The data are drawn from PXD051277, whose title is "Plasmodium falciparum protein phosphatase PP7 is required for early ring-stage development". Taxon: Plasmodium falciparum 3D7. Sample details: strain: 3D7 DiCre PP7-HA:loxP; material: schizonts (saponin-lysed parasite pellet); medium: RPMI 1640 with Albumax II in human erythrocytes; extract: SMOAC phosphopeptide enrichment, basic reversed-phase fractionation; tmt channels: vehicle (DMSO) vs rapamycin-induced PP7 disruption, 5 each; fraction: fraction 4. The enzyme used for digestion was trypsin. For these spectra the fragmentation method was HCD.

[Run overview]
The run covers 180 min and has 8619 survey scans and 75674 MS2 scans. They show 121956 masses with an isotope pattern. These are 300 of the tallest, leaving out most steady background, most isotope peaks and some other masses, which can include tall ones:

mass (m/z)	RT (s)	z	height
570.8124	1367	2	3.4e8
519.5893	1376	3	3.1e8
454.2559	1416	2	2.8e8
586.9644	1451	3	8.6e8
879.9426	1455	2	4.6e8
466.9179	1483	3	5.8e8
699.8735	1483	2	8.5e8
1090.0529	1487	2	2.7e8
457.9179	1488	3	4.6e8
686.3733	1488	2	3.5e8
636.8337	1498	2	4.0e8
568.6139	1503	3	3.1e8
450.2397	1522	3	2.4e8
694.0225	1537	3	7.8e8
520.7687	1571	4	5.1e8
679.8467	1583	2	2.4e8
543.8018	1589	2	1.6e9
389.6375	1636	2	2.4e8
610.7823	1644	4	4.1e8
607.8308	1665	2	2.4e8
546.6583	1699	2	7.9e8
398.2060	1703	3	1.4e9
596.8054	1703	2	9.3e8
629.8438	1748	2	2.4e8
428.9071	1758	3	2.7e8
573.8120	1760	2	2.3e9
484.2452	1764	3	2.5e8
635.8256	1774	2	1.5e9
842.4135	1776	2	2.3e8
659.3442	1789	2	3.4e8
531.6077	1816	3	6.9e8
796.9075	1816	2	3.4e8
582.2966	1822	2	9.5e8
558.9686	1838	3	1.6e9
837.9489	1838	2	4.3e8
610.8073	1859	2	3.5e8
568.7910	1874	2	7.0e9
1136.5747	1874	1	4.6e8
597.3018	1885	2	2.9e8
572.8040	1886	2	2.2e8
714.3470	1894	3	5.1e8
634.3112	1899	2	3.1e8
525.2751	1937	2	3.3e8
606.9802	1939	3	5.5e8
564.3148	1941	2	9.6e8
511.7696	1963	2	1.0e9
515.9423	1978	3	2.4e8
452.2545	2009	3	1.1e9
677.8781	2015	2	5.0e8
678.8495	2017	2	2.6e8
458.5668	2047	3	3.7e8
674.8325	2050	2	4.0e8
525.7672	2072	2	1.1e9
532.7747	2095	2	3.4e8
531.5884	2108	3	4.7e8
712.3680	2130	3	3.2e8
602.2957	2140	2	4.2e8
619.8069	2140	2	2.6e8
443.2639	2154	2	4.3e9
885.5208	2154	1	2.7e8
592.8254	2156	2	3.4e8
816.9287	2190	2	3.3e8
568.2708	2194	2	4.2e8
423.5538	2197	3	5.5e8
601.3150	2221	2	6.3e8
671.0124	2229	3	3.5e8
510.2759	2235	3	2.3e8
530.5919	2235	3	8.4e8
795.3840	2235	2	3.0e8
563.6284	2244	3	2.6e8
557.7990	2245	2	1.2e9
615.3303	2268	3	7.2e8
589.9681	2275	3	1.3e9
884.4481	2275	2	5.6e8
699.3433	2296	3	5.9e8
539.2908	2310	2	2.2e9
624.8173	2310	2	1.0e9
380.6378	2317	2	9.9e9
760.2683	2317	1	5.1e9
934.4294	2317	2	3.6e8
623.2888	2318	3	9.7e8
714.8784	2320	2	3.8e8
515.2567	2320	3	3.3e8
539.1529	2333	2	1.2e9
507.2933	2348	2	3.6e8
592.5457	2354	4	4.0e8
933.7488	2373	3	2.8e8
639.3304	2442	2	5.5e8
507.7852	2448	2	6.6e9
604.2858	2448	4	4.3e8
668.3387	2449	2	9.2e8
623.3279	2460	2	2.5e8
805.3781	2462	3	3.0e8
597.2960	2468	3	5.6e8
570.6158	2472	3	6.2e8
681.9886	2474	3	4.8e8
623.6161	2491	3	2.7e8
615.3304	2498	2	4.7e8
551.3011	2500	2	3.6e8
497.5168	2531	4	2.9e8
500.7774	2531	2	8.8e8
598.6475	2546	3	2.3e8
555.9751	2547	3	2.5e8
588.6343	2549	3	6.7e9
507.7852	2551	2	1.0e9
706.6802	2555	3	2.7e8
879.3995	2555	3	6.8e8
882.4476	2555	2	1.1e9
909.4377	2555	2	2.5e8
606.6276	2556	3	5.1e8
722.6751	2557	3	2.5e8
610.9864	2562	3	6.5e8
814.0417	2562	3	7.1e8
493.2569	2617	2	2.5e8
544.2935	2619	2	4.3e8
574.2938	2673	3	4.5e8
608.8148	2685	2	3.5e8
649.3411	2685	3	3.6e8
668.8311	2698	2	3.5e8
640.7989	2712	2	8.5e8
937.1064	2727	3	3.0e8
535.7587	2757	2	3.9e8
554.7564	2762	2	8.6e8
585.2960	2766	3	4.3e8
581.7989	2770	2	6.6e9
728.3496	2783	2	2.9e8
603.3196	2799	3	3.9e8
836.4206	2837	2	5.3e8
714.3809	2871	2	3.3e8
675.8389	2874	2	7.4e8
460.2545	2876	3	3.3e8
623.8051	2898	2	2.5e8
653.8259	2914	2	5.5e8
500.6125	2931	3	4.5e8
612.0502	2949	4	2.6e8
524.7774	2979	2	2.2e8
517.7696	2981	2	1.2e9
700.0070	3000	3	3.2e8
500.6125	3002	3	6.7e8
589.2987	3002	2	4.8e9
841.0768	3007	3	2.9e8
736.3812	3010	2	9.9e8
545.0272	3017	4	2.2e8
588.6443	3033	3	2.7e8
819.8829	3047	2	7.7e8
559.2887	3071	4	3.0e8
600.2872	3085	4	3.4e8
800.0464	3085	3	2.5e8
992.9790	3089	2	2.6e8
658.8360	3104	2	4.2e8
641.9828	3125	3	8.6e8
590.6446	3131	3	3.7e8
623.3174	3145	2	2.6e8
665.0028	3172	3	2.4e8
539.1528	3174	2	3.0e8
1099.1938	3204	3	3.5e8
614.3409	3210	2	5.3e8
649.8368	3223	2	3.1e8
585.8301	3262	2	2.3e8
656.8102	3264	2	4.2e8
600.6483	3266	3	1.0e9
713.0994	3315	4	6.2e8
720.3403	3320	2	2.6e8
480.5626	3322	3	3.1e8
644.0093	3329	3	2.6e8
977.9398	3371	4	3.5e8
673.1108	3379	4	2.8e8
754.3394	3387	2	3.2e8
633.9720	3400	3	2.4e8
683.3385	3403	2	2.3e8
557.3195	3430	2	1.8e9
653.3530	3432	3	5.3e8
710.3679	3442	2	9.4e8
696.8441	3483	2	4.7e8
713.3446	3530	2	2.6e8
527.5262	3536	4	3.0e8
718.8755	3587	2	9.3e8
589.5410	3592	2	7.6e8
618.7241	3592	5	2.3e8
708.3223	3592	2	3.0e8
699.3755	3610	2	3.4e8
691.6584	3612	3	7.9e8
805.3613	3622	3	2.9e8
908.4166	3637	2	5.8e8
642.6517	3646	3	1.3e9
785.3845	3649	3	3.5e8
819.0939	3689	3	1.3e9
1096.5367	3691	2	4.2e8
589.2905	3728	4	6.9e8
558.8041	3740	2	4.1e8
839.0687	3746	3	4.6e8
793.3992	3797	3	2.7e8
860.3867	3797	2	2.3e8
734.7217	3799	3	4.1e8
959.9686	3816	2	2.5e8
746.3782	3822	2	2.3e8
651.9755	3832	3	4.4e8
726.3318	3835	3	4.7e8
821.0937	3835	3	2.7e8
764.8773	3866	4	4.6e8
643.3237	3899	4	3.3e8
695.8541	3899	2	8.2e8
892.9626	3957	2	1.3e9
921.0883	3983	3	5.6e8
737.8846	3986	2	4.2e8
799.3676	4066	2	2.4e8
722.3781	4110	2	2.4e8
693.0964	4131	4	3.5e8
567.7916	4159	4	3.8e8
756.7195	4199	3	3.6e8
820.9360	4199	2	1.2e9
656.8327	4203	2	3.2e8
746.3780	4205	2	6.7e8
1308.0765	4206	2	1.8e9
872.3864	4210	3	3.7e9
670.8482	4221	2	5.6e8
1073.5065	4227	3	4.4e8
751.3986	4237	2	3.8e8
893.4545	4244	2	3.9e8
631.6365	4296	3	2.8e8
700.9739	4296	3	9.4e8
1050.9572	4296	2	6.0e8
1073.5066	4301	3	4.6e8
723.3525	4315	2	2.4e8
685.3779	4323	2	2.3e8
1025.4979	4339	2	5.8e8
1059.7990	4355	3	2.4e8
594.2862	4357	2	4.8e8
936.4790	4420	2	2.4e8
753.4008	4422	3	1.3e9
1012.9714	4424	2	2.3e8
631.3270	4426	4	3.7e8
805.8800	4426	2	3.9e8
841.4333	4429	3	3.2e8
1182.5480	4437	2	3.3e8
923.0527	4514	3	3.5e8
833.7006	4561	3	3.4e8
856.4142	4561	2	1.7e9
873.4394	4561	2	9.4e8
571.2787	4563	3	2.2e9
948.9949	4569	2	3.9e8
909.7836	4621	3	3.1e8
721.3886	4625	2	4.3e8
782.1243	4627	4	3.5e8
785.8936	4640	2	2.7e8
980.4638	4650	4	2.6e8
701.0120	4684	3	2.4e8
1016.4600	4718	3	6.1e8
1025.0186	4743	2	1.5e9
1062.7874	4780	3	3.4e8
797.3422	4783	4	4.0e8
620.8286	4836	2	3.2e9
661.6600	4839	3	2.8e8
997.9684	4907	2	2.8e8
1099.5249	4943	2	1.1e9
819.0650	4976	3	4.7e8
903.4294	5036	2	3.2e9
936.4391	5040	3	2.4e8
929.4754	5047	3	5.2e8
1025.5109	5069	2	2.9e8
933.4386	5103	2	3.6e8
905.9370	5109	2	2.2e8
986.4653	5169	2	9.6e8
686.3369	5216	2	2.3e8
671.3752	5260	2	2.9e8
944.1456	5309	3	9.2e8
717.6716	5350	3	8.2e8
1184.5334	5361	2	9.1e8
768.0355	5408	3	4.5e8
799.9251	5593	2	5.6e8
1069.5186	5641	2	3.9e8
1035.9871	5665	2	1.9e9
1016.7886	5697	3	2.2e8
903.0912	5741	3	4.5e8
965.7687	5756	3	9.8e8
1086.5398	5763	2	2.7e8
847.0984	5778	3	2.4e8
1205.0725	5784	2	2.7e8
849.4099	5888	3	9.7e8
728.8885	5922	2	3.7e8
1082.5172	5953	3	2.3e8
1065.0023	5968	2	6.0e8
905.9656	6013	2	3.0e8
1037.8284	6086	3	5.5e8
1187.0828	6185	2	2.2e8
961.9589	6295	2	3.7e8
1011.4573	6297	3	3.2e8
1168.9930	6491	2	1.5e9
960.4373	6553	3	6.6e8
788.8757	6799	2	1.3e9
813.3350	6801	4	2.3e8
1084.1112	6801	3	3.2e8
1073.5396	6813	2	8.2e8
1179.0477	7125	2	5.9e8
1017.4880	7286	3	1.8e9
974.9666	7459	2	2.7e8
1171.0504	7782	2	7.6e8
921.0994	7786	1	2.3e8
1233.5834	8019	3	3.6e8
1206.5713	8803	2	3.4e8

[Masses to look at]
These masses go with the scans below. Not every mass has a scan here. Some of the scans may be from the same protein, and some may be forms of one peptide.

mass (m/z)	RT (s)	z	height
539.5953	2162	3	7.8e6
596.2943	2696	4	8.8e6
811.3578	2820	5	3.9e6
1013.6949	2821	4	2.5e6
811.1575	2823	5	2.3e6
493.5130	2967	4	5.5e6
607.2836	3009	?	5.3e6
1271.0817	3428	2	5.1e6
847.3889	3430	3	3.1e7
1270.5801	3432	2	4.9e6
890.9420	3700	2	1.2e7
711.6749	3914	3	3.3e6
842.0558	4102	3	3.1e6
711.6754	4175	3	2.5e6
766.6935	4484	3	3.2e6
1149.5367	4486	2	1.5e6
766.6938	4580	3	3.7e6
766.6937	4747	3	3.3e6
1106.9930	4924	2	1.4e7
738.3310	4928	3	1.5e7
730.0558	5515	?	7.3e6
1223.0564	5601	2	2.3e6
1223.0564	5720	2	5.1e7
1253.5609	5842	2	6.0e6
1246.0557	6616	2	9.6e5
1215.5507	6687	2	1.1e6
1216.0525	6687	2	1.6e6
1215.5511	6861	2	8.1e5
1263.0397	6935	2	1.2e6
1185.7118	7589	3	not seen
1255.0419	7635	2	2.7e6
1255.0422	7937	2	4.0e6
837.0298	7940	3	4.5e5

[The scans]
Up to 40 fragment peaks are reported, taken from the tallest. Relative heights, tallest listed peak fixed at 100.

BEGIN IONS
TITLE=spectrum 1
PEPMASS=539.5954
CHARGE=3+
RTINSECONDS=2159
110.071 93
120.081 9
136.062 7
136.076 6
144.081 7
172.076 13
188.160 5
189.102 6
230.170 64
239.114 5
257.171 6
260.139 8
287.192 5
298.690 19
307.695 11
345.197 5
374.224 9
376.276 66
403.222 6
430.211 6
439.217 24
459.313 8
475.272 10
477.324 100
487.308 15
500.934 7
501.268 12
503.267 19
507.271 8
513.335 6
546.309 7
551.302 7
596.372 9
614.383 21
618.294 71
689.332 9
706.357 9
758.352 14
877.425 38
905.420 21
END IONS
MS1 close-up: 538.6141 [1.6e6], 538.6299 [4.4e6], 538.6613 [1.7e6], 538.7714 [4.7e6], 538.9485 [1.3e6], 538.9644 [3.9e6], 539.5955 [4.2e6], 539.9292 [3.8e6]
Shortlist:
1. [+229.1629]-GSEDAS[+79.9663]FHTK[+229.1629] (prob. 99%)
Protein: Inner membrane complex protein 1f, putative (PF3D7_1351700, A0A5K1K988)
Assigned peaks: 376.276 (y1), 477.324 (y2), 614.383 (y3), 307.695 (y3++), 287.192 (b1), 374.224 (b2), 503.267 (b3), 618.294 (b4), 689.332 (b5), 459.313 (y2-H2O), 596.372 (y3-H2O), 298.690 (y3-H2O++), 758.352 (b6-H3PO4), 905.420 (b7-H3PO4), 475.272 (a3), 239.114 (int(HT)), 110.071 (immonium H), 120.081 (immonium F), 230.170 (whole tag)

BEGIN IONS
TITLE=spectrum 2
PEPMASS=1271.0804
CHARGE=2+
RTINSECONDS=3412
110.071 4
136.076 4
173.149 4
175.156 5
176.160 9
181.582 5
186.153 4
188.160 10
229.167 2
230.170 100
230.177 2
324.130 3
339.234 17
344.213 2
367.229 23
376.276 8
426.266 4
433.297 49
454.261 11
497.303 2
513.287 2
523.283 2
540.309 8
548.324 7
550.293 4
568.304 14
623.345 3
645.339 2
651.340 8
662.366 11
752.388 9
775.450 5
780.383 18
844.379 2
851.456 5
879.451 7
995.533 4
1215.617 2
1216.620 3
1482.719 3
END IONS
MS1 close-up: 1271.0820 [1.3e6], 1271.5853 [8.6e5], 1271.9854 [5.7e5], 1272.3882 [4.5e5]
Shortlist:
1. [+229.1629]-HSNM[+15.9949]EVS[+79.9663]SQGYGYINDGK[+229.1629] isolated at M+1 (prob. 60%)
2. [+229.1629]-HSNM[+15.9949]EVSS[+79.9663]QGYGYINDGK[+229.1629] isolated at M+1 (prob. 35%)
Protein: Inner membrane complex protein 1f, putative (PF3D7_1351700, A0A5K1K988)
Assigned peaks (top candidate): 376.276 (y1), 433.297 (y2), 548.324 (y3), 662.366 (y4), 775.450 (y5), 995.533 (y7), 1215.617 (y9), 367.229 (b1), 454.261 (b2), 568.304 (b3), 844.379 (b5), 645.339 (y4-NH3), 550.293 (b3-H2O), 651.340 (b4-CH4SO), 780.383 (b5-CH4SO), 879.451 (b6-CH4SO), 339.234 (a1), 426.266 (a2), 540.309 (a3), 110.071 (immonium H), 136.076 (immonium Y), 230.170 (whole tag), 1216.620 (y9 isotope)

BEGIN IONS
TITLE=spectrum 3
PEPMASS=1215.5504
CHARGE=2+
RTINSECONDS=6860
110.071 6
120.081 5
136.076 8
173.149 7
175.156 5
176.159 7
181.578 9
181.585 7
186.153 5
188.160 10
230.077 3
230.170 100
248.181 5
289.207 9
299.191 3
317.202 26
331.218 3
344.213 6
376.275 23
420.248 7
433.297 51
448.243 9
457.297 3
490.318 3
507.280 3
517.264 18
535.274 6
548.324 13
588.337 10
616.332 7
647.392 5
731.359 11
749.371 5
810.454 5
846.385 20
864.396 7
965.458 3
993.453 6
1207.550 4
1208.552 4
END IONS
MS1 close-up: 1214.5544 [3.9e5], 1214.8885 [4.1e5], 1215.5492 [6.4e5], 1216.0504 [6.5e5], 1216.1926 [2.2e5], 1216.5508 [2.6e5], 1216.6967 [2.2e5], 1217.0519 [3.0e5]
Shortlist:
1. [+229.1629]-SMS[+79.9663]VDDFVN[+0.9840]NNSYVDGK[+229.1629] (prob. 75%)
2. [+229.1629]-SMS[+79.9663]VDDFVNN[+0.9840]NSYVDGK[+229.1629] (prob. 5%)
3. something unlisted (prob. 20%)
Protein: Inner membrane complex protein 1f, putative (PF3D7_1351700, A0A5K1K988)
Assigned peaks (top candidate): 376.275 (y1), 433.297 (y2), 548.324 (y3), 647.392 (y4), 810.454 (y5), 317.202 (b1), 448.243 (b2), 517.264 (b3-H3PO4), 616.332 (b4-H3PO4), 731.359 (b5-H3PO4), 846.385 (b6-H3PO4), 993.453 (b7-H3PO4), 1207.550 (b9-H3PO4), 289.207 (a1), 420.248 (a2), 230.077 (int(N[+0.9840]N)), 120.081 (immonium F), 136.076 (immonium Y), 230.170 (whole tag), 1208.552 (b9-H3PO4 isotope)

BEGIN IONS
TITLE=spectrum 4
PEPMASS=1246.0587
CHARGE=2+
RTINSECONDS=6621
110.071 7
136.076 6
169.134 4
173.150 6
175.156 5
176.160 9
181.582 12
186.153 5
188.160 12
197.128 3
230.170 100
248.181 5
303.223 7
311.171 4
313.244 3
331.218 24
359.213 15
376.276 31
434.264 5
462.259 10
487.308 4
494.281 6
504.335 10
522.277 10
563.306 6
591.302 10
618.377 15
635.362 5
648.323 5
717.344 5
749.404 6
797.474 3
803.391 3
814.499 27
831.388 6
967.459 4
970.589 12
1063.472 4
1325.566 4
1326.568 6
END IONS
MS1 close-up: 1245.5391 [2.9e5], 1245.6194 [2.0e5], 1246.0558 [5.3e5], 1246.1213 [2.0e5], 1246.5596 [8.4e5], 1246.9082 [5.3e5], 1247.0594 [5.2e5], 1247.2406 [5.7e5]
Shortlist:
1. [+229.1629]-TMEGS[+79.9663]NYS[+79.9663]FNGVPVNQK[+229.1629] isolated at M+1 (prob. 45%)
2. [+229.1629]-TMEGS[+79.9663]NY[+79.9663]SFNGVPVNQK[+229.1629] isolated at M+1 (prob. 25%)
3. [+229.1629]-TMEGSNY[+79.9663]S[+79.9663]FN[+0.9840]GVPVNQK[+229.1629] (prob. 20%)
4. [+229.1629]-TMEGSNY[+79.9663]S[+79.9663]FNGVPVNQK[+229.1629] isolated at M+1 (prob. 5%)
Protein: Inner membrane complex protein 1f, putative (PF3D7_1351700, A0A5K1K988)
Assigned peaks (top candidate): 376.276 (y1), 504.335 (y2), 618.377 (y3), 814.499 (y5), 970.589 (y7), 331.218 (b1), 462.259 (b2), 591.302 (b3), 648.323 (b4), 487.308 (y2-NH3), 797.474 (y5-NH3), 717.344 (b5-H3PO4), 831.388 (b6-H3PO4), 303.223 (a1), 434.264 (a2), 563.306 (a3), 169.134 (int(VP-CO)), 197.128 (int(VP)), 311.171 (int(PVN)), 136.076 (immonium Y), 230.170 (whole tag)

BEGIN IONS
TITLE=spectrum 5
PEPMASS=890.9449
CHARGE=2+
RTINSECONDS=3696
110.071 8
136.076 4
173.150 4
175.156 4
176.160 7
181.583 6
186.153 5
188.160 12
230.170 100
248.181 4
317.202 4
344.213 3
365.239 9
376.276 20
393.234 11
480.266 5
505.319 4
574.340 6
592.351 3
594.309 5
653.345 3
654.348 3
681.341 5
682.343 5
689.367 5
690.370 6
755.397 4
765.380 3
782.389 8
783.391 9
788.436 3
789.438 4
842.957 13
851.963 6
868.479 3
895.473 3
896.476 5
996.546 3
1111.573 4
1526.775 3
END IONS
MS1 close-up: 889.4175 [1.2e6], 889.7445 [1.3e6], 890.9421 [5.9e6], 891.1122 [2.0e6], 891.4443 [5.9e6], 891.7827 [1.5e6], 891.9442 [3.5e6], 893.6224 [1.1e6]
Shortlist:
1. [+229.1629]-YSNSTIVDS[+79.9663]EK[+229.1629] (prob. 99%)
Protein: Inner membrane complex protein 1f, putative (PF3D7_1351700, A0A5K1K988)
Assigned peaks: 376.276 (y1), 505.319 (y2), 393.234 (b1), 480.266 (b2), 594.309 (b3), 681.341 (b4), 782.389 (b5), 895.473 (b6), 574.340 (y3-H3PO4), 689.367 (y4-H3PO4), 788.436 (y5-H3PO4), 365.239 (a1), 653.345 (a4), 136.076 (immonium Y), 230.170 (whole tag)

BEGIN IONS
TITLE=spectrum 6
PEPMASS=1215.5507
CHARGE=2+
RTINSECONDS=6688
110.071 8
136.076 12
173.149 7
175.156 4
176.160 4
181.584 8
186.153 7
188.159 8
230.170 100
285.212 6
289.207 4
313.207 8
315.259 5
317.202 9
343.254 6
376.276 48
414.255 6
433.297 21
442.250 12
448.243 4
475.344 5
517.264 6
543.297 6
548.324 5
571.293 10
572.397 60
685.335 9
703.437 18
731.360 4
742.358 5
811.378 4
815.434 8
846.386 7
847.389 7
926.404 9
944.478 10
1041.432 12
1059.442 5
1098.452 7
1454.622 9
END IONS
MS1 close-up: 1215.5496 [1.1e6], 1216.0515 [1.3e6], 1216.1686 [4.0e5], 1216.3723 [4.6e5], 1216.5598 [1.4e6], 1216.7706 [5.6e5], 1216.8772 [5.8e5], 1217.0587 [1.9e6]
Shortlist:
1. [+229.1629]-SMS[+79.9663]VDDFVNNNSYVDGK[+229.1629] isolated at M+1 (prob. 45%)
2. something unlisted (prob. 55%)
Protein: Inner membrane complex protein 1f, putative (PF3D7_1351700, A0A5K1K988), if the peptide is right
Assigned peaks: 376.276 (y1), 433.297 (y2), 548.324 (y3), 317.202 (b1), 448.243 (b2), 517.264 (b3-H3PO4), 731.360 (b5-H3PO4), 846.386 (b6-H3PO4), 289.207 (a1), 136.076 (immonium Y), 230.170 (whole tag), 847.389 (b6-H3PO4 isotope)

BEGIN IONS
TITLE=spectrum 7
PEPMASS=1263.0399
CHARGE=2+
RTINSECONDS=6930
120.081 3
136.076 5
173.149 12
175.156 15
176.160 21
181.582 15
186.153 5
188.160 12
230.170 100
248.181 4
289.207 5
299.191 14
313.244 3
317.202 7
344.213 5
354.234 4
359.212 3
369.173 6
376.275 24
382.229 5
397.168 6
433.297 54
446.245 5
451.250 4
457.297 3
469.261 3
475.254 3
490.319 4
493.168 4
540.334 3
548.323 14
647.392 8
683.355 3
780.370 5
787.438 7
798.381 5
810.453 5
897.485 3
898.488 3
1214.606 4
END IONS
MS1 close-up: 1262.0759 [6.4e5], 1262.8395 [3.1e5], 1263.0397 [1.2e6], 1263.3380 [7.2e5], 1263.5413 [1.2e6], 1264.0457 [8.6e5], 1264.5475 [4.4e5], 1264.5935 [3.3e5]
Shortlist:
1. [+229.1629]-S[+79.9663]M[+15.9949]S[+79.9663]VDDFVNNNSYVDGK[+229.1629] (prob. 85%)
2. [+229.1629]-S[+79.9663]M[+15.9949]SVDDFVNNNS[+79.9663]YVDGK[+229.1629] (prob. 5%)
Protein: Inner membrane complex protein 1f, putative (PF3D7_1351700, A0A5K1K988)
Assigned peaks (top candidate): 376.275 (y1), 433.297 (y2), 548.323 (y3), 647.392 (y4), 810.453 (y5), 897.485 (y6), 397.168 (b1), 369.173 (a1), 120.081 (immonium F), 136.076 (immonium Y), 230.170 (whole tag), 898.488 (y6 isotope)

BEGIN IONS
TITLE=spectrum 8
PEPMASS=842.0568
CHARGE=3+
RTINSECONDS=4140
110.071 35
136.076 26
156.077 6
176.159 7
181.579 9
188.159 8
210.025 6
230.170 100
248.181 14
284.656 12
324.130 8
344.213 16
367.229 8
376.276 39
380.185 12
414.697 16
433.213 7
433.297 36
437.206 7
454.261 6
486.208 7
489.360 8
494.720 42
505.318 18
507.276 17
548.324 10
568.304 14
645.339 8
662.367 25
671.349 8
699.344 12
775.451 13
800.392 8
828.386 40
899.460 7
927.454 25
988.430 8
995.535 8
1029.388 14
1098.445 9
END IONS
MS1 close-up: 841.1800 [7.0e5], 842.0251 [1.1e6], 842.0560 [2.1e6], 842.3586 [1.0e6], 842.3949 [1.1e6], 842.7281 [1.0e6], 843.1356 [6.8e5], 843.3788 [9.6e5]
Shortlist:
1. [+229.1629]-HSNMEVSS[+79.9663]QGYGYINDGK[+229.1629] (prob. 40%)
2. [+229.1629]-HSNMEVS[+79.9663]SQGYGYINDGK[+229.1629] (prob. 35%)
3. [+229.1629]-HSNMEVSSQGY[+79.9663]GYINDGK[+229.1629] (prob. 20%)
Protein: Inner membrane complex protein 1f, putative (PF3D7_1351700, A0A5K1K988)
Assigned peaks (top candidate): 376.276 (y1), 433.297 (y2), 548.324 (y3), 662.367 (y4), 775.451 (y5), 995.535 (y7), 367.229 (b1), 454.261 (b2), 568.304 (b3), 284.656 (b3++), 699.344 (b4), 828.386 (b5), 414.697 (b5++), 927.454 (b6), 645.339 (y4-NH3), 671.349 (a4), 800.392 (a5), 899.460 (a6), 110.071 (immonium H), 136.076 (immonium Y), 230.170 (whole tag)

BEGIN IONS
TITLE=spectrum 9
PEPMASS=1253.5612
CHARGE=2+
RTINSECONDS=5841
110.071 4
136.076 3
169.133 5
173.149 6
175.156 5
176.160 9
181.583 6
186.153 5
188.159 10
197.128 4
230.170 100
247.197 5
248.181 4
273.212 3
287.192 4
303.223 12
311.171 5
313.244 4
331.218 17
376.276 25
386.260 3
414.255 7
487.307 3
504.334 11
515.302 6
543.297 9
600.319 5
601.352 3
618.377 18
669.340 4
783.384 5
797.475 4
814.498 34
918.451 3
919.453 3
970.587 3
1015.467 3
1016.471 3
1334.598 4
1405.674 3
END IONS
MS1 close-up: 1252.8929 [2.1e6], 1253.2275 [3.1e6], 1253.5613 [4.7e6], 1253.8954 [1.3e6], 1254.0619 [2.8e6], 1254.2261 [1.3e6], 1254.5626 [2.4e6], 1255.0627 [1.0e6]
Shortlist:
1. [+229.1629]-TM[+15.9949]EGS[+79.9663]NYS[+79.9663]FNGVPVNQK[+229.1629] (prob. 35%)
2. [+229.1629]-TM[+15.9949]EGSNY[+79.9663]S[+79.9663]FNGVPVNQK[+229.1629] (prob. 30%)
3. [+229.1629]-TM[+15.9949]EGS[+79.9663]NY[+79.9663]SFNGVPVNQK[+229.1629] (prob. 25%)
Protein: Inner membrane complex protein 1f, putative (PF3D7_1351700, A0A5K1K988)
Assigned peaks (top candidate): 376.276 (y1), 504.334 (y2), 618.377 (y3), 814.498 (y5), 970.587 (y7), 331.218 (b1), 487.307 (y2-NH3), 601.352 (y3-NH3), 797.475 (y5-NH3), 414.255 (b2-CH4SO), 543.297 (b3-CH4SO), 600.319 (b4-CH4SO), 303.223 (a1), 311.171 (int(PVN)), 136.076 (immonium Y), 230.170 (whole tag)

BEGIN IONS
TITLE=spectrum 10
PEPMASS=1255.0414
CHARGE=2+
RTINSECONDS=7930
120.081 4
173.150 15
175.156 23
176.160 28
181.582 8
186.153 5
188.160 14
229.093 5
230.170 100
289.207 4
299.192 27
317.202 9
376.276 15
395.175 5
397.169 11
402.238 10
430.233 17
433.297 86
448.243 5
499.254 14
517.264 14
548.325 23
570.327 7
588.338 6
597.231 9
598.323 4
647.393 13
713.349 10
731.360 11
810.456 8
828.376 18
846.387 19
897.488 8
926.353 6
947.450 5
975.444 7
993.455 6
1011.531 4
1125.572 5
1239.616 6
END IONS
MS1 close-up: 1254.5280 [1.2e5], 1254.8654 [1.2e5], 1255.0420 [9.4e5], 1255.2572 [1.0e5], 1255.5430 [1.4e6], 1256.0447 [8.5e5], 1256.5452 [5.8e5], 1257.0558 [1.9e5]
Relative to scan 7, the neutral mass is about 16.00 Da lighter. Recurring here: scan 7's b1, y1, y2, y3, y4, y5 and y6.
Shortlist:
1. [+229.1629]-S[+79.9663]MS[+79.9663]VDDFVNNNSYVDGK[+229.1629] (prob. 90%)
2. [+229.1629]-S[+79.9663]MSVDDFVNNNS[+79.9663]YVDGK[+229.1629] (prob. 5%)
Protein: Inner membrane complex protein 1f, putative (PF3D7_1351700, A0A5K1K988)
Assigned peaks (top candidate): 376.276 (y1), 433.297 (y2), 548.325 (y3), 647.393 (y4), 810.456 (y5), 897.488 (y6), 1011.531 (y7), 1125.572 (y8), 1239.616 (y9), 397.169 (b1), 430.233 (b2-H3PO4), 597.231 (b3-H3PO4), 926.353 (b6-H3PO4), 120.081 (immonium F), 230.170 (whole tag)

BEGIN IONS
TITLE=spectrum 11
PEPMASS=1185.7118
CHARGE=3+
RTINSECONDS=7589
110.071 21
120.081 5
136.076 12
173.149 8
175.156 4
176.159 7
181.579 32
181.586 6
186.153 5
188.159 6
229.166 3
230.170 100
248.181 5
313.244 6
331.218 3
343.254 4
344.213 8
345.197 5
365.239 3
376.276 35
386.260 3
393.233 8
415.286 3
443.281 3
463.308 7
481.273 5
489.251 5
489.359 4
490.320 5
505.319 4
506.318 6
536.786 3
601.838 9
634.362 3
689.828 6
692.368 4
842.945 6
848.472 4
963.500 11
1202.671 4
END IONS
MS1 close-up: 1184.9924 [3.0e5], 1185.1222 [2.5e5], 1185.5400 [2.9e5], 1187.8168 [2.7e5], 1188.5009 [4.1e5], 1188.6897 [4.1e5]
Shortlist: no peptide assigned

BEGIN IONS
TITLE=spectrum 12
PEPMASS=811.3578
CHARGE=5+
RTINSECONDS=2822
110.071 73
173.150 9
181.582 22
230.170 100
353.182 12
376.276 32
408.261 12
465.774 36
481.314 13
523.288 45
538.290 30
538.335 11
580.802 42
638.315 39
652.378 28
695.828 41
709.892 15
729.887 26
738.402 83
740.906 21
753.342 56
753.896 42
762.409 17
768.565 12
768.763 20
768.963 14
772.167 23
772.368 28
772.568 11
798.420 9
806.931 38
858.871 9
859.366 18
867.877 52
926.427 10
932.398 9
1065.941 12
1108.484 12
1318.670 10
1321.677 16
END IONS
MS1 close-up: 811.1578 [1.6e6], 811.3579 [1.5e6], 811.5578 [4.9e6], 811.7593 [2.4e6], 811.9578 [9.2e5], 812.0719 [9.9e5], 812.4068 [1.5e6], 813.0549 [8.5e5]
Shortlist:
1. [+229.1629]-K[+229.1629]NNDDDDDDNDES[+79.9663]ES[+79.9663]IHGDNNNNNK[+229.1629]K[+229.1629] isolated at M+1 (prob. 99%)
Protein: DnaJ protein, putative (PF3D7_1005600, C6S3C2)
Assigned peaks: 376.276 (y1), 481.314 (y4++), 538.335 (y5++), 652.378 (y7++), 709.892 (y8++), 738.402 (y9++), 806.931 (y10++), 538.290 (y10+++), 408.261 (b3++), 465.774 (b4++), 523.288 (b5++), 580.802 (b6++), 638.315 (b7++), 695.828 (b8++), 753.342 (b9++), 867.877 (b11++), 932.398 (b12++), 729.887 (y9-NH3++), 798.420 (y10-NH3++), 858.871 (b11-H2O++), 859.366 (b11-NH3++), 110.071 (immonium H), 230.170 (whole tag)

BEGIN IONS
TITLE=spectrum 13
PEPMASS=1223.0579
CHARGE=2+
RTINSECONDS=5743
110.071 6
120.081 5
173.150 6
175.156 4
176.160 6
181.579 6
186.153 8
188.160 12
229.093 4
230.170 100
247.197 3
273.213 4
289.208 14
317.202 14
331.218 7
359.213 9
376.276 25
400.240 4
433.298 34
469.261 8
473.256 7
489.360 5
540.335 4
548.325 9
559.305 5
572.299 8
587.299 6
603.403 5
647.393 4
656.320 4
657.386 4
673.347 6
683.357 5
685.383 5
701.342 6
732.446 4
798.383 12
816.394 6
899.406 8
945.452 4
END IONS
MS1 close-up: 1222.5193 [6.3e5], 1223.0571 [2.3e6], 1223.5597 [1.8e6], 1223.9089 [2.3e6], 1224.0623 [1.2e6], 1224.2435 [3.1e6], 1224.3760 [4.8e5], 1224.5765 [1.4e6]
Shortlist:
1. [+229.1629]-SM[+15.9949]SVDDFVNNNS[+79.9663]YVDGK[+229.1629] (prob. 50%)
2. [+229.1629]-SM[+15.9949]SVDDFVNNNSY[+79.9663]VDGK[+229.1629] (prob. 20%)
3. [+229.1629]-SM[+15.9949]S[+79.9663]VDDFVNNNSYVDGK[+229.1629] (prob. 20%)
Protein: Inner membrane complex protein 1f, putative (PF3D7_1351700, A0A5K1K988)
Assigned peaks (top candidate): 376.276 (y1), 433.298 (y2), 548.325 (y3), 647.393 (y4), 317.202 (b1), 400.240 (b2-CH4SO), 816.394 (b6-CH4SO), 289.208 (a1), 120.081 (immonium F), 230.170 (whole tag)

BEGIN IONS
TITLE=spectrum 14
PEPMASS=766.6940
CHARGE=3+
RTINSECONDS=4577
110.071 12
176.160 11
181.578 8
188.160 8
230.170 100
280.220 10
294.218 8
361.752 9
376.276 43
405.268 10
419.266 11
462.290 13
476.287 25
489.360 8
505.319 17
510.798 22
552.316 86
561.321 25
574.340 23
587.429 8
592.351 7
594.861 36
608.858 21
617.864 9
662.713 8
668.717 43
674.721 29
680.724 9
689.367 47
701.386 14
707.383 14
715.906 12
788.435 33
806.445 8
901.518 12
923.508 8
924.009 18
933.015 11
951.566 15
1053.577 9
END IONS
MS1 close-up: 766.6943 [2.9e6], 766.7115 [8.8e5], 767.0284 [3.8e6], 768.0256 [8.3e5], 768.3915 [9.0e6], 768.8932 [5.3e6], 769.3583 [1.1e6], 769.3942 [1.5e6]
Shortlist: unidentified

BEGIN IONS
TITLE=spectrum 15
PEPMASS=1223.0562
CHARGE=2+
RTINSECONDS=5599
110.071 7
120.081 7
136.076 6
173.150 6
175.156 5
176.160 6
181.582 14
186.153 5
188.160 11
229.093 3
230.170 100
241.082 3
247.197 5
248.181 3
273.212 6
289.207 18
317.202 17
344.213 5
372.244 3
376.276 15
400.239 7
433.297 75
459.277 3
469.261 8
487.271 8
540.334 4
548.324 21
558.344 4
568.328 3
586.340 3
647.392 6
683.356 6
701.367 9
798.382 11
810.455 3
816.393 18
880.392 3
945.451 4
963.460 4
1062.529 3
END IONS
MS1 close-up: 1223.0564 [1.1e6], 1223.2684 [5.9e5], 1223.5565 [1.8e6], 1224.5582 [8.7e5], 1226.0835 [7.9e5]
Compared with scan 7, this peptide measures about 79.97 Da lighter. Recurring here: scan 7's y1, y2, y3, y4 and y5. Shifted by that mass: scan 7's b1 to 317.202.
Shortlist:
1. [+229.1629]-SM[+15.9949]SVDDFVNNNS[+79.9663]YVDGK[+229.1629] (prob. 85%)
2. something unlisted (prob. 15%)
Protein: Inner membrane complex protein 1f, putative (PF3D7_1351700, A0A5K1K988)
Assigned peaks: 376.276 (y1), 433.297 (y2), 548.324 (y3), 647.392 (y4), 810.455 (y5), 317.202 (b1), 880.392 (b6), 400.239 (b2-CH4SO), 487.271 (b3-CH4SO), 586.340 (b4-CH4SO), 701.367 (b5-CH4SO), 816.393 (b6-CH4SO), 963.460 (b7-CH4SO), 1062.529 (b8-CH4SO), 289.207 (a1), 120.081 (immonium F), 136.076 (immonium Y), 230.170 (whole tag)

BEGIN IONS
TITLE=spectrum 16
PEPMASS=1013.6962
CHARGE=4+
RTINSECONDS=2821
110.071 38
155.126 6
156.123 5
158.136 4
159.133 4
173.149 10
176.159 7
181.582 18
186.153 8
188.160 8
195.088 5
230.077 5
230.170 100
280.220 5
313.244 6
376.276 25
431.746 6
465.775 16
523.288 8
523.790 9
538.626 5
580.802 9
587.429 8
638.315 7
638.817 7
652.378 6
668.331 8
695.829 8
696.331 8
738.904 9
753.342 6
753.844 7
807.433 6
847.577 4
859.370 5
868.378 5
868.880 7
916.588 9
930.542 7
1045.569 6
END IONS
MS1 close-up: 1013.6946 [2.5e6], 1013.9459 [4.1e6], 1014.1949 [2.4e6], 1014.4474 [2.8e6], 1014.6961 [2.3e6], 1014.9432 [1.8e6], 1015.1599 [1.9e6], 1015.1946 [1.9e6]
Shortlist:
1. [+229.1629]-K[+229.1629]NNDDDDDDNDES[+79.9663]ES[+79.9663]IHGDNNNNNK[+229.1629]K[+229.1629] (prob. 90%)
Protein: DnaJ protein, putative (PF3D7_1005600, C6S3C2)
Assigned peaks: 376.276 (y1), 847.577 (y3), 652.378 (y7++), 587.429 (b1), 930.542 (b4), 465.775 (b4++), 1045.569 (b5), 523.288 (b5++), 580.802 (b6++), 638.315 (b7++), 695.829 (b8++), 753.342 (b9++), 859.370 (b11-NH3++), 110.071 (immonium H), 230.170 (whole tag), 523.790 (b5++ isotope), 638.817 (b7++ isotope), 696.331 (b8++ isotope), 753.844 (b9++ isotope)

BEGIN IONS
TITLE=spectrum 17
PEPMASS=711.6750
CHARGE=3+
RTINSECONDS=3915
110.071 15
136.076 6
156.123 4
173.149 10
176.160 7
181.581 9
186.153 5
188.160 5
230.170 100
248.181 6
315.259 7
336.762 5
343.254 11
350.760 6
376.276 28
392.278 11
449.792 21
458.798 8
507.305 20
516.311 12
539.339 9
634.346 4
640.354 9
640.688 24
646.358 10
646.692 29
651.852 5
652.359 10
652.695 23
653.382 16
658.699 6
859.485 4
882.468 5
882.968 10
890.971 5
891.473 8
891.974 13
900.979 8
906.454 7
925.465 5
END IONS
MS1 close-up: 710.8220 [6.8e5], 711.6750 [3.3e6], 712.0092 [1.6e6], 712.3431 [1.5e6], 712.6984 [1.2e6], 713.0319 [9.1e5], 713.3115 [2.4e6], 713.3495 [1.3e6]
Shortlist:
1. [+229.1629]-IK[+229.1629]T[+79.9663]DDSS[+79.9663]DNYK[+229.1629] (prob. 45%)
2. [+229.1629]-IK[+229.1629]T[+79.9663]DDS[+79.9663]SDNYK[+229.1629] (prob. 45%)
3. [+229.1629]-IK[+229.1629]TDDS[+79.9663]S[+79.9663]DNYK[+229.1629] (prob. 5%)
Protein: DnaJ protein, putative (PF3D7_1005600, C6S3C2)
Assigned peaks (top candidate): 376.276 (y1), 539.339 (y2), 653.382 (y3), 343.254 (b1), 350.760 (b2++), 392.278 (b3-H3PO4++), 449.792 (b4-H3PO4++), 507.305 (b5-H3PO4++), 315.259 (a1), 136.076 (immonium Y), 230.170 (whole tag)

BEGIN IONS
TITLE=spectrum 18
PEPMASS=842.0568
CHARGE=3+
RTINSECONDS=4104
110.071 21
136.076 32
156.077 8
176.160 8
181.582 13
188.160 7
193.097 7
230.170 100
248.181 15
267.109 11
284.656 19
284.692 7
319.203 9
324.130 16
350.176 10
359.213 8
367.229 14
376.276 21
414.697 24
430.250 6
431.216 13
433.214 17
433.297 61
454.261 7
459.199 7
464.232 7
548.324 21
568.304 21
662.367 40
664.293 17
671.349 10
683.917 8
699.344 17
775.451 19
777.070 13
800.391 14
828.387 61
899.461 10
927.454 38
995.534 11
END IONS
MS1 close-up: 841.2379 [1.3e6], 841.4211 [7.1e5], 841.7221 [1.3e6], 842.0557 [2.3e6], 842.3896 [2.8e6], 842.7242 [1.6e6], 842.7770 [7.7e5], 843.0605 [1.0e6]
Shortlist:
1. [+229.1629]-HSNMEVSS[+79.9663]QGYGYINDGK[+229.1629] (prob. 55%)
2. [+229.1629]-HSNMEVS[+79.9663]SQGYGYINDGK[+229.1629] (prob. 25%)
3. [+229.1629]-HSNMEVSSQGY[+79.9663]GYINDGK[+229.1629] (prob. 20%)
Protein: Inner membrane complex protein 1f, putative (PF3D7_1351700, A0A5K1K988)
Assigned peaks (top candidate): 376.276 (y1), 433.297 (y2), 548.324 (y3), 662.367 (y4), 775.451 (y5), 995.534 (y7), 367.229 (b1), 454.261 (b2), 568.304 (b3), 284.656 (b3++), 699.344 (b4), 350.176 (b4++), 828.387 (b5), 414.697 (b5++), 927.454 (b6), 464.232 (b6++), 671.349 (a4), 800.391 (a5), 899.461 (a6), 110.071 (immonium H), 136.076 (immonium Y), 230.170 (whole tag)

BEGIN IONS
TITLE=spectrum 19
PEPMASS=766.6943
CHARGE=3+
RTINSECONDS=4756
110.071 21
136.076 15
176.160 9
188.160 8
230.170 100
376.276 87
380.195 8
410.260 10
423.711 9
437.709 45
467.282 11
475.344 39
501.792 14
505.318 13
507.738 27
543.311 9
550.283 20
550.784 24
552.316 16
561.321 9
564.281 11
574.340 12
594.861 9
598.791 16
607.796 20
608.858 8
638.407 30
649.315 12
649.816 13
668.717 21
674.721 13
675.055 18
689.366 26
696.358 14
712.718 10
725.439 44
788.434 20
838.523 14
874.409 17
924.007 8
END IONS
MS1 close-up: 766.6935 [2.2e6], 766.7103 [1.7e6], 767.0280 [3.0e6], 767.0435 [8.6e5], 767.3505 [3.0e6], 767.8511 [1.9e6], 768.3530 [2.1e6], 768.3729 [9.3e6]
Shortlist:
1. [+229.1629]-K[+229.1629]YS[+79.9663]NS[+79.9663]TIVDS[+79.9663]EK[+229.1629] (prob. 45%)
2. [+229.1629]-K[+229.1629]YS[+79.9663]NST[+79.9663]IVDS[+79.9663]EK[+229.1629] (prob. 40%)
3. something unlisted (prob. 15%)
Protein: Inner membrane complex protein 1f, putative (PF3D7_1351700, A0A5K1K988)
Assigned peaks (top candidate): 376.276 (y1), 505.318 (y2), 550.784 (y7++), 574.340 (y3-H3PO4), 689.366 (y4-H3PO4), 788.434 (y5-H3PO4), 501.792 (y7-H3PO4++), 410.260 (b3-H3PO4++), 467.282 (b4-H3PO4++), 136.076 (immonium Y), 230.170 (whole tag)

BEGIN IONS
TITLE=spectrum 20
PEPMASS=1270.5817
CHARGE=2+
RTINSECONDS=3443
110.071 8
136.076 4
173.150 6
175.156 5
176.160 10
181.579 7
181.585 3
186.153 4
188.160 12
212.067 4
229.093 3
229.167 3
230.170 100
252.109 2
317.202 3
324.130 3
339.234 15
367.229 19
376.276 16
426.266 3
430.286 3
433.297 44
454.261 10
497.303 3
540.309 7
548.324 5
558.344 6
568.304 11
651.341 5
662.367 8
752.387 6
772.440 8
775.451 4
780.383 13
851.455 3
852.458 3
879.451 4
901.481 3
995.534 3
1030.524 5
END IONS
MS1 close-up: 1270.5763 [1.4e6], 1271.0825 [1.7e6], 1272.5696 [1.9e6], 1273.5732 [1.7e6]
Shortlist:
1. [+229.1629]-HSNM[+15.9949]EVS[+79.9663]SQGYGYINDGK[+229.1629] (prob. 45%)
2. [+229.1629]-HSNM[+15.9949]EVSS[+79.9663]QGYGYINDGK[+229.1629] (prob. 35%)
3. [+229.1629]-HSNM[+15.9949]EVSSQGY[+79.9663]GYINDGK[+229.1629] (prob. 20%)
Protein: Inner membrane complex protein 1f, putative (PF3D7_1351700, A0A5K1K988)
Assigned peaks (top candidate): 376.276 (y1), 433.297 (y2), 548.324 (y3), 662.367 (y4), 775.451 (y5), 995.534 (y7), 367.229 (b1), 454.261 (b2), 568.304 (b3), 651.341 (b4-CH4SO), 780.383 (b5-CH4SO), 879.451 (b6-CH4SO), 339.234 (a1), 426.266 (a2), 540.309 (a3), 110.071 (immonium H), 136.076 (immonium Y), 230.170 (whole tag)

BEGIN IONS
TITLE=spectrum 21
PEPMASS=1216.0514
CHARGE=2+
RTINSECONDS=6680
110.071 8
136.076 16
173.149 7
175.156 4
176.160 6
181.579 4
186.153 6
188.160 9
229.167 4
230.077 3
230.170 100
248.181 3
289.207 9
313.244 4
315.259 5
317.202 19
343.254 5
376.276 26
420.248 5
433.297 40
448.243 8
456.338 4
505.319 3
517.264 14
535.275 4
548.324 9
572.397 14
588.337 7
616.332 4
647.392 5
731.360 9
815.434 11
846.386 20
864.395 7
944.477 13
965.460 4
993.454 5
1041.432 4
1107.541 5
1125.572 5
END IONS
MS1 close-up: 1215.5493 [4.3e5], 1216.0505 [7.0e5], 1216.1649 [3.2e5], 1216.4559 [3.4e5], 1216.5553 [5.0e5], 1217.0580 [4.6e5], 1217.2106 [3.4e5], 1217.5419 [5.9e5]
Shortlist:
1. [+229.1629]-SMS[+79.9663]VDDFVNNNSYVDGK[+229.1629] isolated at M+2 (prob. 70%)
2. [+229.1629]-SMSVDDFVNNN[+0.9840]S[+79.9663]YVDGK[+229.1629] isolated at M+1 (prob. 5%)
3. [+229.1629]-SMSVDDFVNN[+0.9840]NS[+79.9663]YVDGK[+229.1629] isolated at M+1 (prob. 5%)
4. [+229.1629]-SMSVDDFVN[+0.9840]NNS[+79.9663]YVDGK[+229.1629] isolated at M+1 (prob. 5%)
5. something unlisted (prob. 15%)
Protein: Inner membrane complex protein 1f, putative (PF3D7_1351700, A0A5K1K988)
Assigned peaks (top candidate): 376.276 (y1), 433.297 (y2), 548.324 (y3), 647.392 (y4), 1125.572 (y8), 317.202 (b1), 448.243 (b2), 517.264 (b3-H3PO4), 616.332 (b4-H3PO4), 731.360 (b5-H3PO4), 846.386 (b6-H3PO4), 993.454 (b7-H3PO4), 289.207 (a1), 420.248 (a2), 136.076 (immonium Y), 230.170 (whole tag)

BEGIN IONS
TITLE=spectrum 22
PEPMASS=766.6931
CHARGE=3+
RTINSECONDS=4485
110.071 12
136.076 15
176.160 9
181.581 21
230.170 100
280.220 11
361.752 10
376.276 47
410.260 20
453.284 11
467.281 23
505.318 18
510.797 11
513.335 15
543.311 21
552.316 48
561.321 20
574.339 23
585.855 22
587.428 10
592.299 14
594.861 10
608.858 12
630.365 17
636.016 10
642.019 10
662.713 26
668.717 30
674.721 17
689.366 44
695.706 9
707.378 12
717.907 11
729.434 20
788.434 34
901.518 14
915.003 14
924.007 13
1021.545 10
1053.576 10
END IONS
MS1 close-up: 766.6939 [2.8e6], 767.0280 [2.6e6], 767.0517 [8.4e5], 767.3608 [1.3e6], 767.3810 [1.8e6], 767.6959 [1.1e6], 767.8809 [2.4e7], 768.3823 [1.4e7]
Shortlist:
1. [+229.1629]-K[+229.1629]YS[+79.9663]NST[+79.9663]IVDS[+79.9663]EK[+229.1629] (prob. 90%)
2. [+229.1629]-K[+229.1629]YS[+79.9663]NS[+79.9663]TIVDS[+79.9663]EK[+229.1629] (prob. 5%)
Protein: Inner membrane complex protein 1f, putative (PF3D7_1351700, A0A5K1K988)
Assigned peaks (top candidate): 376.276 (y1), 505.318 (y2), 587.428 (b1), 574.339 (y3-H3PO4), 689.366 (y4-H3PO4), 788.434 (y5-H3PO4), 901.518 (y6-H3PO4), 410.260 (b3-H3PO4++), 467.281 (b4-H3PO4++), 510.797 (b5-H3PO4++), 707.378 (b8-H3PO4++), 136.076 (immonium Y), 230.170 (whole tag)

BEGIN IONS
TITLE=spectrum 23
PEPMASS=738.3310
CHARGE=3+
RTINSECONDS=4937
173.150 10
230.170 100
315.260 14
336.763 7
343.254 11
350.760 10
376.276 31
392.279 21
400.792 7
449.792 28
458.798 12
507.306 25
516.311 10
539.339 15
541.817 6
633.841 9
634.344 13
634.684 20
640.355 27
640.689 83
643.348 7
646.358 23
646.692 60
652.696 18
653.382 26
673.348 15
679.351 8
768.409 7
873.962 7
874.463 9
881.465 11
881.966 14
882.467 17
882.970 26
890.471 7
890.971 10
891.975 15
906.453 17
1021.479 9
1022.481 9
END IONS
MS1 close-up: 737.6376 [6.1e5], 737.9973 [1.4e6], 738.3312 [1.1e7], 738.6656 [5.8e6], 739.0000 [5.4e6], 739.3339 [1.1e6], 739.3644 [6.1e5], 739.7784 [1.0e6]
Shortlist:
1. [+229.1629]-IK[+229.1629]T[+79.9663]DDS[+79.9663]S[+79.9663]DNYK[+229.1629] (prob. 98%)
Protein: DnaJ protein, putative (PF3D7_1005600, C6S3C2)
Assigned peaks: 376.276 (y1), 539.339 (y2), 653.382 (y3), 768.409 (y4), 343.254 (b1), 350.760 (b2++), 392.279 (b3-H3PO4++), 449.792 (b4-H3PO4++), 507.306 (b5-H3PO4++), 315.260 (a1), 230.170 (whole tag)

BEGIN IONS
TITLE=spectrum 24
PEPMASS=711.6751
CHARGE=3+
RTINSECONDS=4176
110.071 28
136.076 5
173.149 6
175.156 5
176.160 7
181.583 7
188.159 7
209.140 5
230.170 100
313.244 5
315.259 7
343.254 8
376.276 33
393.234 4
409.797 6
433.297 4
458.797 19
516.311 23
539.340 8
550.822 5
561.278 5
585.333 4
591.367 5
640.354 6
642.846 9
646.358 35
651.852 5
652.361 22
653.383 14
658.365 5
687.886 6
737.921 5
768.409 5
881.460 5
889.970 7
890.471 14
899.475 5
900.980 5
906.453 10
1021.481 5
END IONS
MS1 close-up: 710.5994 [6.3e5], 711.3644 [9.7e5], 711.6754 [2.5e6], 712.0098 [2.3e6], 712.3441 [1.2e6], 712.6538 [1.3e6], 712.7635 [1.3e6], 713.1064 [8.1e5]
Compared with scan 23, the neutral mass is about 79.97 Da lighter. The peaks in common include that scan's b1, y1, y2, y3 and y4.
Shortlist:
1. [+229.1629]-IK[+229.1629]TDDS[+79.9663]S[+79.9663]DNYK[+229.1629] (prob. 99%)
Protein: DnaJ protein, putative (PF3D7_1005600, C6S3C2)
Assigned peaks: 376.276 (y1), 539.340 (y2), 653.383 (y3), 768.409 (y4), 343.254 (b1), 458.797 (b4++), 516.311 (b5++), 550.822 (b6-H3PO4++), 315.259 (a1), 136.076 (immonium Y), 230.170 (whole tag)

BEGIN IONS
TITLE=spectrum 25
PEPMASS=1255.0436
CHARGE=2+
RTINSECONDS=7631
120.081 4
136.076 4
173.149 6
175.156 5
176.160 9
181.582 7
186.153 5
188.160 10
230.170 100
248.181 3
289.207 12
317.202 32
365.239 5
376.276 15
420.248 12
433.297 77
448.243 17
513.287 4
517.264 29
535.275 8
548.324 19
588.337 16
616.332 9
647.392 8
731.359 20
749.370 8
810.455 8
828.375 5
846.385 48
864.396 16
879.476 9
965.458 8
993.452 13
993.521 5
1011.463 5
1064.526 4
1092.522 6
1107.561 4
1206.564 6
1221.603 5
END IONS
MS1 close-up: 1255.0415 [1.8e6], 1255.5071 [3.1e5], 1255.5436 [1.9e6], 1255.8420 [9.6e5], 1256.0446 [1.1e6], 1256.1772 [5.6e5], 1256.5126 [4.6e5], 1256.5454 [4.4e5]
The same precursor as scan 10, but 5 min earlier. A modification may sit on another residue here, which would move the fragments between the two sites. Recurring here: that scan's y1, y2, y3, y4 and y5.
Shortlist:
1. [+229.1629]-SMS[+79.9663]VDDFVNNNS[+79.9663]YVDGK[+229.1629] (prob. 99%)
Protein: Inner membrane complex protein 1f, putative (PF3D7_1351700, A0A5K1K988)
Assigned peaks: 376.276 (y1), 433.297 (y2), 548.324 (y3), 647.392 (y4), 810.455 (y5), 317.202 (b1), 448.243 (b2), 879.476 (y6-H3PO4), 993.521 (y7-H3PO4), 1107.561 (y8-H3PO4), 1221.603 (y9-H3PO4), 517.264 (b3-H3PO4), 616.332 (b4-H3PO4), 731.359 (b5-H3PO4), 846.385 (b6-H3PO4), 993.452 (b7-H3PO4), 1092.522 (b8-H3PO4), 1206.564 (b9-H3PO4), 289.207 (a1), 420.248 (a2), 120.081 (immonium F), 136.076 (immonium Y), 230.170 (whole tag)

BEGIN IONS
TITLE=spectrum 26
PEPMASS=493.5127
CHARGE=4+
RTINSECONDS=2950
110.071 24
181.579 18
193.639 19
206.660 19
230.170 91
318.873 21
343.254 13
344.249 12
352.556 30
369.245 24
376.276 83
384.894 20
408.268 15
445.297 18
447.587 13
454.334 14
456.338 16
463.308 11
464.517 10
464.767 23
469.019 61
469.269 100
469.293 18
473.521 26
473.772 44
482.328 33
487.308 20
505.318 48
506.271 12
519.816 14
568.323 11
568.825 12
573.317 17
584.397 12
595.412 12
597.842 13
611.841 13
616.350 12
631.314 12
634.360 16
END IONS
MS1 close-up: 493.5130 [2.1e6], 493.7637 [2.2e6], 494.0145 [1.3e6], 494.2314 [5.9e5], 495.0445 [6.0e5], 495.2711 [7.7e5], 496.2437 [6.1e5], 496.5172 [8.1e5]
Shortlist:
1. [+229.1629]-RIIEGRESS[+79.9663]EEK[+229.1629] (prob. 70%)
2. [+229.1629]-RIIEGRES[+79.9663]SEEK[+229.1629] (prob. 30%)
Protein: DnaJ protein, putative (PF3D7_1005600, C6S3C2)
Assigned peaks (top candidate): 376.276 (y1), 505.318 (y2), 634.360 (y3), 193.639 (b1++), 318.873 (b6+++), 487.308 (y2-H2O), 616.350 (y3-H2O), 631.314 (y9-H3PO4++), 482.328 (b2-NH3), 595.412 (b3-NH3), 469.293 (b6-NH3++), 469.019 (prec-H3PO4++++), 230.170 (whole tag), 469.269 (prec-H3PO4++++ isotope)

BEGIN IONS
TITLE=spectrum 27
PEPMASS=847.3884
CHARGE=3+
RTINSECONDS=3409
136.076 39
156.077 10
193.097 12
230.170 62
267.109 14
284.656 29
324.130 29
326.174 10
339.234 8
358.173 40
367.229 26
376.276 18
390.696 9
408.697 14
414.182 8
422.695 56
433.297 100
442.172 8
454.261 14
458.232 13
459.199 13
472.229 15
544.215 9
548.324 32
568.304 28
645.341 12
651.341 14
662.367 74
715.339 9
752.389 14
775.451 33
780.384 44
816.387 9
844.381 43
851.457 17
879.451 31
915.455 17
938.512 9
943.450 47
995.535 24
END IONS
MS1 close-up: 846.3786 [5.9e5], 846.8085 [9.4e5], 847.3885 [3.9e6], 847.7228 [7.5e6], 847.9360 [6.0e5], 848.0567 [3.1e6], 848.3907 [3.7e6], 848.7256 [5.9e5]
Shortlist:
1. [+229.1629]-HSNM[+15.9949]EVSS[+79.9663]QGYGYINDGK[+229.1629] (prob. 50%)
2. [+229.1629]-HSNM[+15.9949]EVSSQGY[+79.9663]GYINDGK[+229.1629] (prob. 25%)
3. [+229.1629]-HSNM[+15.9949]EVS[+79.9663]SQGYGYINDGK[+229.1629] (prob. 20%)
Protein: Inner membrane complex protein 1f, putative (PF3D7_1351700, A0A5K1K988)
Assigned peaks (top candidate): 376.276 (y1), 433.297 (y2), 548.324 (y3), 662.367 (y4), 775.451 (y5), 938.512 (y6), 995.535 (y7), 367.229 (b1), 454.261 (b2), 568.304 (b3), 284.656 (b3++), 715.339 (b4), 358.173 (b4++), 844.381 (b5), 422.695 (b5++), 943.450 (b6), 472.229 (b6++), 645.341 (y4-NH3), 651.341 (b4-CH4SO), 780.384 (b5-CH4SO), 414.182 (b5-NH3++), 879.451 (b6-CH4SO), 339.234 (a1), 816.387 (a5), 915.455 (a6), 136.076 (immonium Y), 230.170 (whole tag)

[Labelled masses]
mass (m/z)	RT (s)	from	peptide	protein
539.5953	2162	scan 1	[+229.1629]-GSEDAS[+79.9663]FHTK[+229.1629]	Inner membrane complex protein 1f, putative (A0A5K1K988)
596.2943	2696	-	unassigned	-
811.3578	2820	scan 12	[+229.1629]-K[+229.1629]NNDDDDDDNDES[+79.9663]ES[+79.9663]IHGDNNNNNK[+229.1629]K[+229.1629] isolated at M+1	DnaJ protein, putative (C6S3C2)
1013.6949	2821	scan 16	[+229.1629]-K[+229.1629]NNDDDDDDNDES[+79.9663]ES[+79.9663]IHGDNNNNNK[+229.1629]K[+229.1629]	DnaJ protein, putative (C6S3C2)
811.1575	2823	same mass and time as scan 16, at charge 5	[+229.1629]-K[+229.1629]NNDDDDDDNDES[+79.9663]ES[+79.9663]IHGDNNNNNK[+229.1629]K[+229.1629]	DnaJ protein, putative (C6S3C2)
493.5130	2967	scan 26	[+229.1629]-RIIEGRESS[+79.9663]EEK[+229.1629] (site uncertain)	DnaJ protein, putative (C6S3C2)
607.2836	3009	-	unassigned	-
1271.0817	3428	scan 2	[+229.1629]-HSNM[+15.9949]EVS[+79.9663]SQGYGYINDGK[+229.1629] isolated at M+1 (site uncertain)	Inner membrane complex protein 1f, putative (A0A5K1K988)
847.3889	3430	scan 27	[+229.1629]-HSNM[+15.9949]EVSS[+79.9663]QGYGYINDGK[+229.1629] (site uncertain)	Inner membrane complex protein 1f, putative (A0A5K1K988)
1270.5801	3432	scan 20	[+229.1629]-HSNM[+15.9949]EVS[+79.9663]SQGYGYINDGK[+229.1629] (site uncertain)	Inner membrane complex protein 1f, putative (A0A5K1K988)
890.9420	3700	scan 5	[+229.1629]-YSNSTIVDS[+79.9663]EK[+229.1629]	Inner membrane complex protein 1f, putative (A0A5K1K988)
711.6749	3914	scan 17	[+229.1629]-IK[+229.1629]T[+79.9663]DDSS[+79.9663]DNYK[+229.1629] (site uncertain)	DnaJ protein, putative (C6S3C2)
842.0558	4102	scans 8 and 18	[+229.1629]-HSNMEVSS[+79.9663]QGYGYINDGK[+229.1629] (site uncertain)	Inner membrane complex protein 1f, putative (A0A5K1K988)
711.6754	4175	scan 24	[+229.1629]-IK[+229.1629]TDDS[+79.9663]S[+79.9663]DNYK[+229.1629]	DnaJ protein, putative (C6S3C2)
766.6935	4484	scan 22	[+229.1629]-K[+229.1629]YS[+79.9663]NST[+79.9663]IVDS[+79.9663]EK[+229.1629] (site uncertain)	Inner membrane complex protein 1f, putative (A0A5K1K988)
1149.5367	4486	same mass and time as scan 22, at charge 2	[+229.1629]-K[+229.1629]YS[+79.9663]NST[+79.9663]IVDS[+79.9663]EK[+229.1629] (site uncertain)	Inner membrane complex protein 1f, putative (A0A5K1K988)
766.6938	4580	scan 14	unassigned	-
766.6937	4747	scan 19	[+229.1629]-K[+229.1629]YS[+79.9663]NS[+79.9663]TIVDS[+79.9663]EK[+229.1629] (site uncertain)	Inner membrane complex protein 1f, putative (A0A5K1K988)
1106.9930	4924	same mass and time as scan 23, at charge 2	[+229.1629]-IK[+229.1629]T[+79.9663]DDS[+79.9663]S[+79.9663]DNYK[+229.1629]	DnaJ protein, putative (C6S3C2)
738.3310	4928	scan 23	[+229.1629]-IK[+229.1629]T[+79.9663]DDS[+79.9663]S[+79.9663]DNYK[+229.1629]	DnaJ protein, putative (C6S3C2)
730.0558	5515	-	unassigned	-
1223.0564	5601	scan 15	[+229.1629]-SM[+15.9949]SVDDFVNNNS[+79.9663]YVDGK[+229.1629]	Inner membrane complex protein 1f, putative (A0A5K1K988)
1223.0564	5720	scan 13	[+229.1629]-SM[+15.9949]SVDDFVNNNS[+79.9663]YVDGK[+229.1629] (site uncertain)	Inner membrane complex protein 1f, putative (A0A5K1K988)
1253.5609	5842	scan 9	[+229.1629]-TM[+15.9949]EGS[+79.9663]NYS[+79.9663]FNGVPVNQK[+229.1629] (site uncertain)	Inner membrane complex protein 1f, putative (A0A5K1K988)
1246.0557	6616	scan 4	[+229.1629]-TMEGS[+79.9663]NYS[+79.9663]FNGVPVNQK[+229.1629] isolated at M+1 (modification uncertain)	Inner membrane complex protein 1f, putative (A0A5K1K988)
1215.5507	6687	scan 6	[+229.1629]-SMS[+79.9663]VDDFVNNNSYVDGK[+229.1629] isolated at M+1 (only a guess)	Inner membrane complex protein 1f, putative (A0A5K1K988), if the peptide is right
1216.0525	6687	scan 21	[+229.1629]-SMS[+79.9663]VDDFVNNNSYVDGK[+229.1629] isolated at M+2 (modification uncertain)	Inner membrane complex protein 1f, putative (A0A5K1K988)
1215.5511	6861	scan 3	[+229.1629]-SMS[+79.9663]VDDFVN[+0.9840]NNSYVDGK[+229.1629] (uncertain)	Inner membrane complex protein 1f, putative (A0A5K1K988)
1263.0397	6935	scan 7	[+229.1629]-S[+79.9663]M[+15.9949]S[+79.9663]VDDFVNNNSYVDGK[+229.1629] (site uncertain)	Inner membrane complex protein 1f, putative (A0A5K1K988)
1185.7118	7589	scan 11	unassigned	-
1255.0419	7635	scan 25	[+229.1629]-SMS[+79.9663]VDDFVNNNS[+79.9663]YVDGK[+229.1629]	Inner membrane complex protein 1f, putative (A0A5K1K988)
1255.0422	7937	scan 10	[+229.1629]-S[+79.9663]MS[+79.9663]VDDFVNNNSYVDGK[+229.1629] (site uncertain)	Inner membrane complex protein 1f, putative (A0A5K1K988)
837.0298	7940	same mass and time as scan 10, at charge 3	[+229.1629]-S[+79.9663]MS[+79.9663]VDDFVNNNSYVDGK[+229.1629] (site uncertain)	Inner membrane complex protein 1f, putative (A0A5K1K988)

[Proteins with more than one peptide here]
- Scans 1, 2, 3, 4, 5, 7, 8, 9, 10, 13, 15, 18, 19, 20, 21, 22, 25 and 27: 6 peptides of Inner membrane complex protein 1f, putative (PF3D7_1351700, A0A5K1K988). These scans cover residues 886-902, 950-967, 984-993, 1065-1076 and 1302-1318 of its 1318 residues. Scan 6 may belong here too.
- Scans 12, 16, 17, 23, 24 and 26: 3 peptides of DnaJ protein, putative (PF3D7_1005600, C6S3C2). These scans cover residues 81-92, 535-560 and 684-694 of its 796 residues.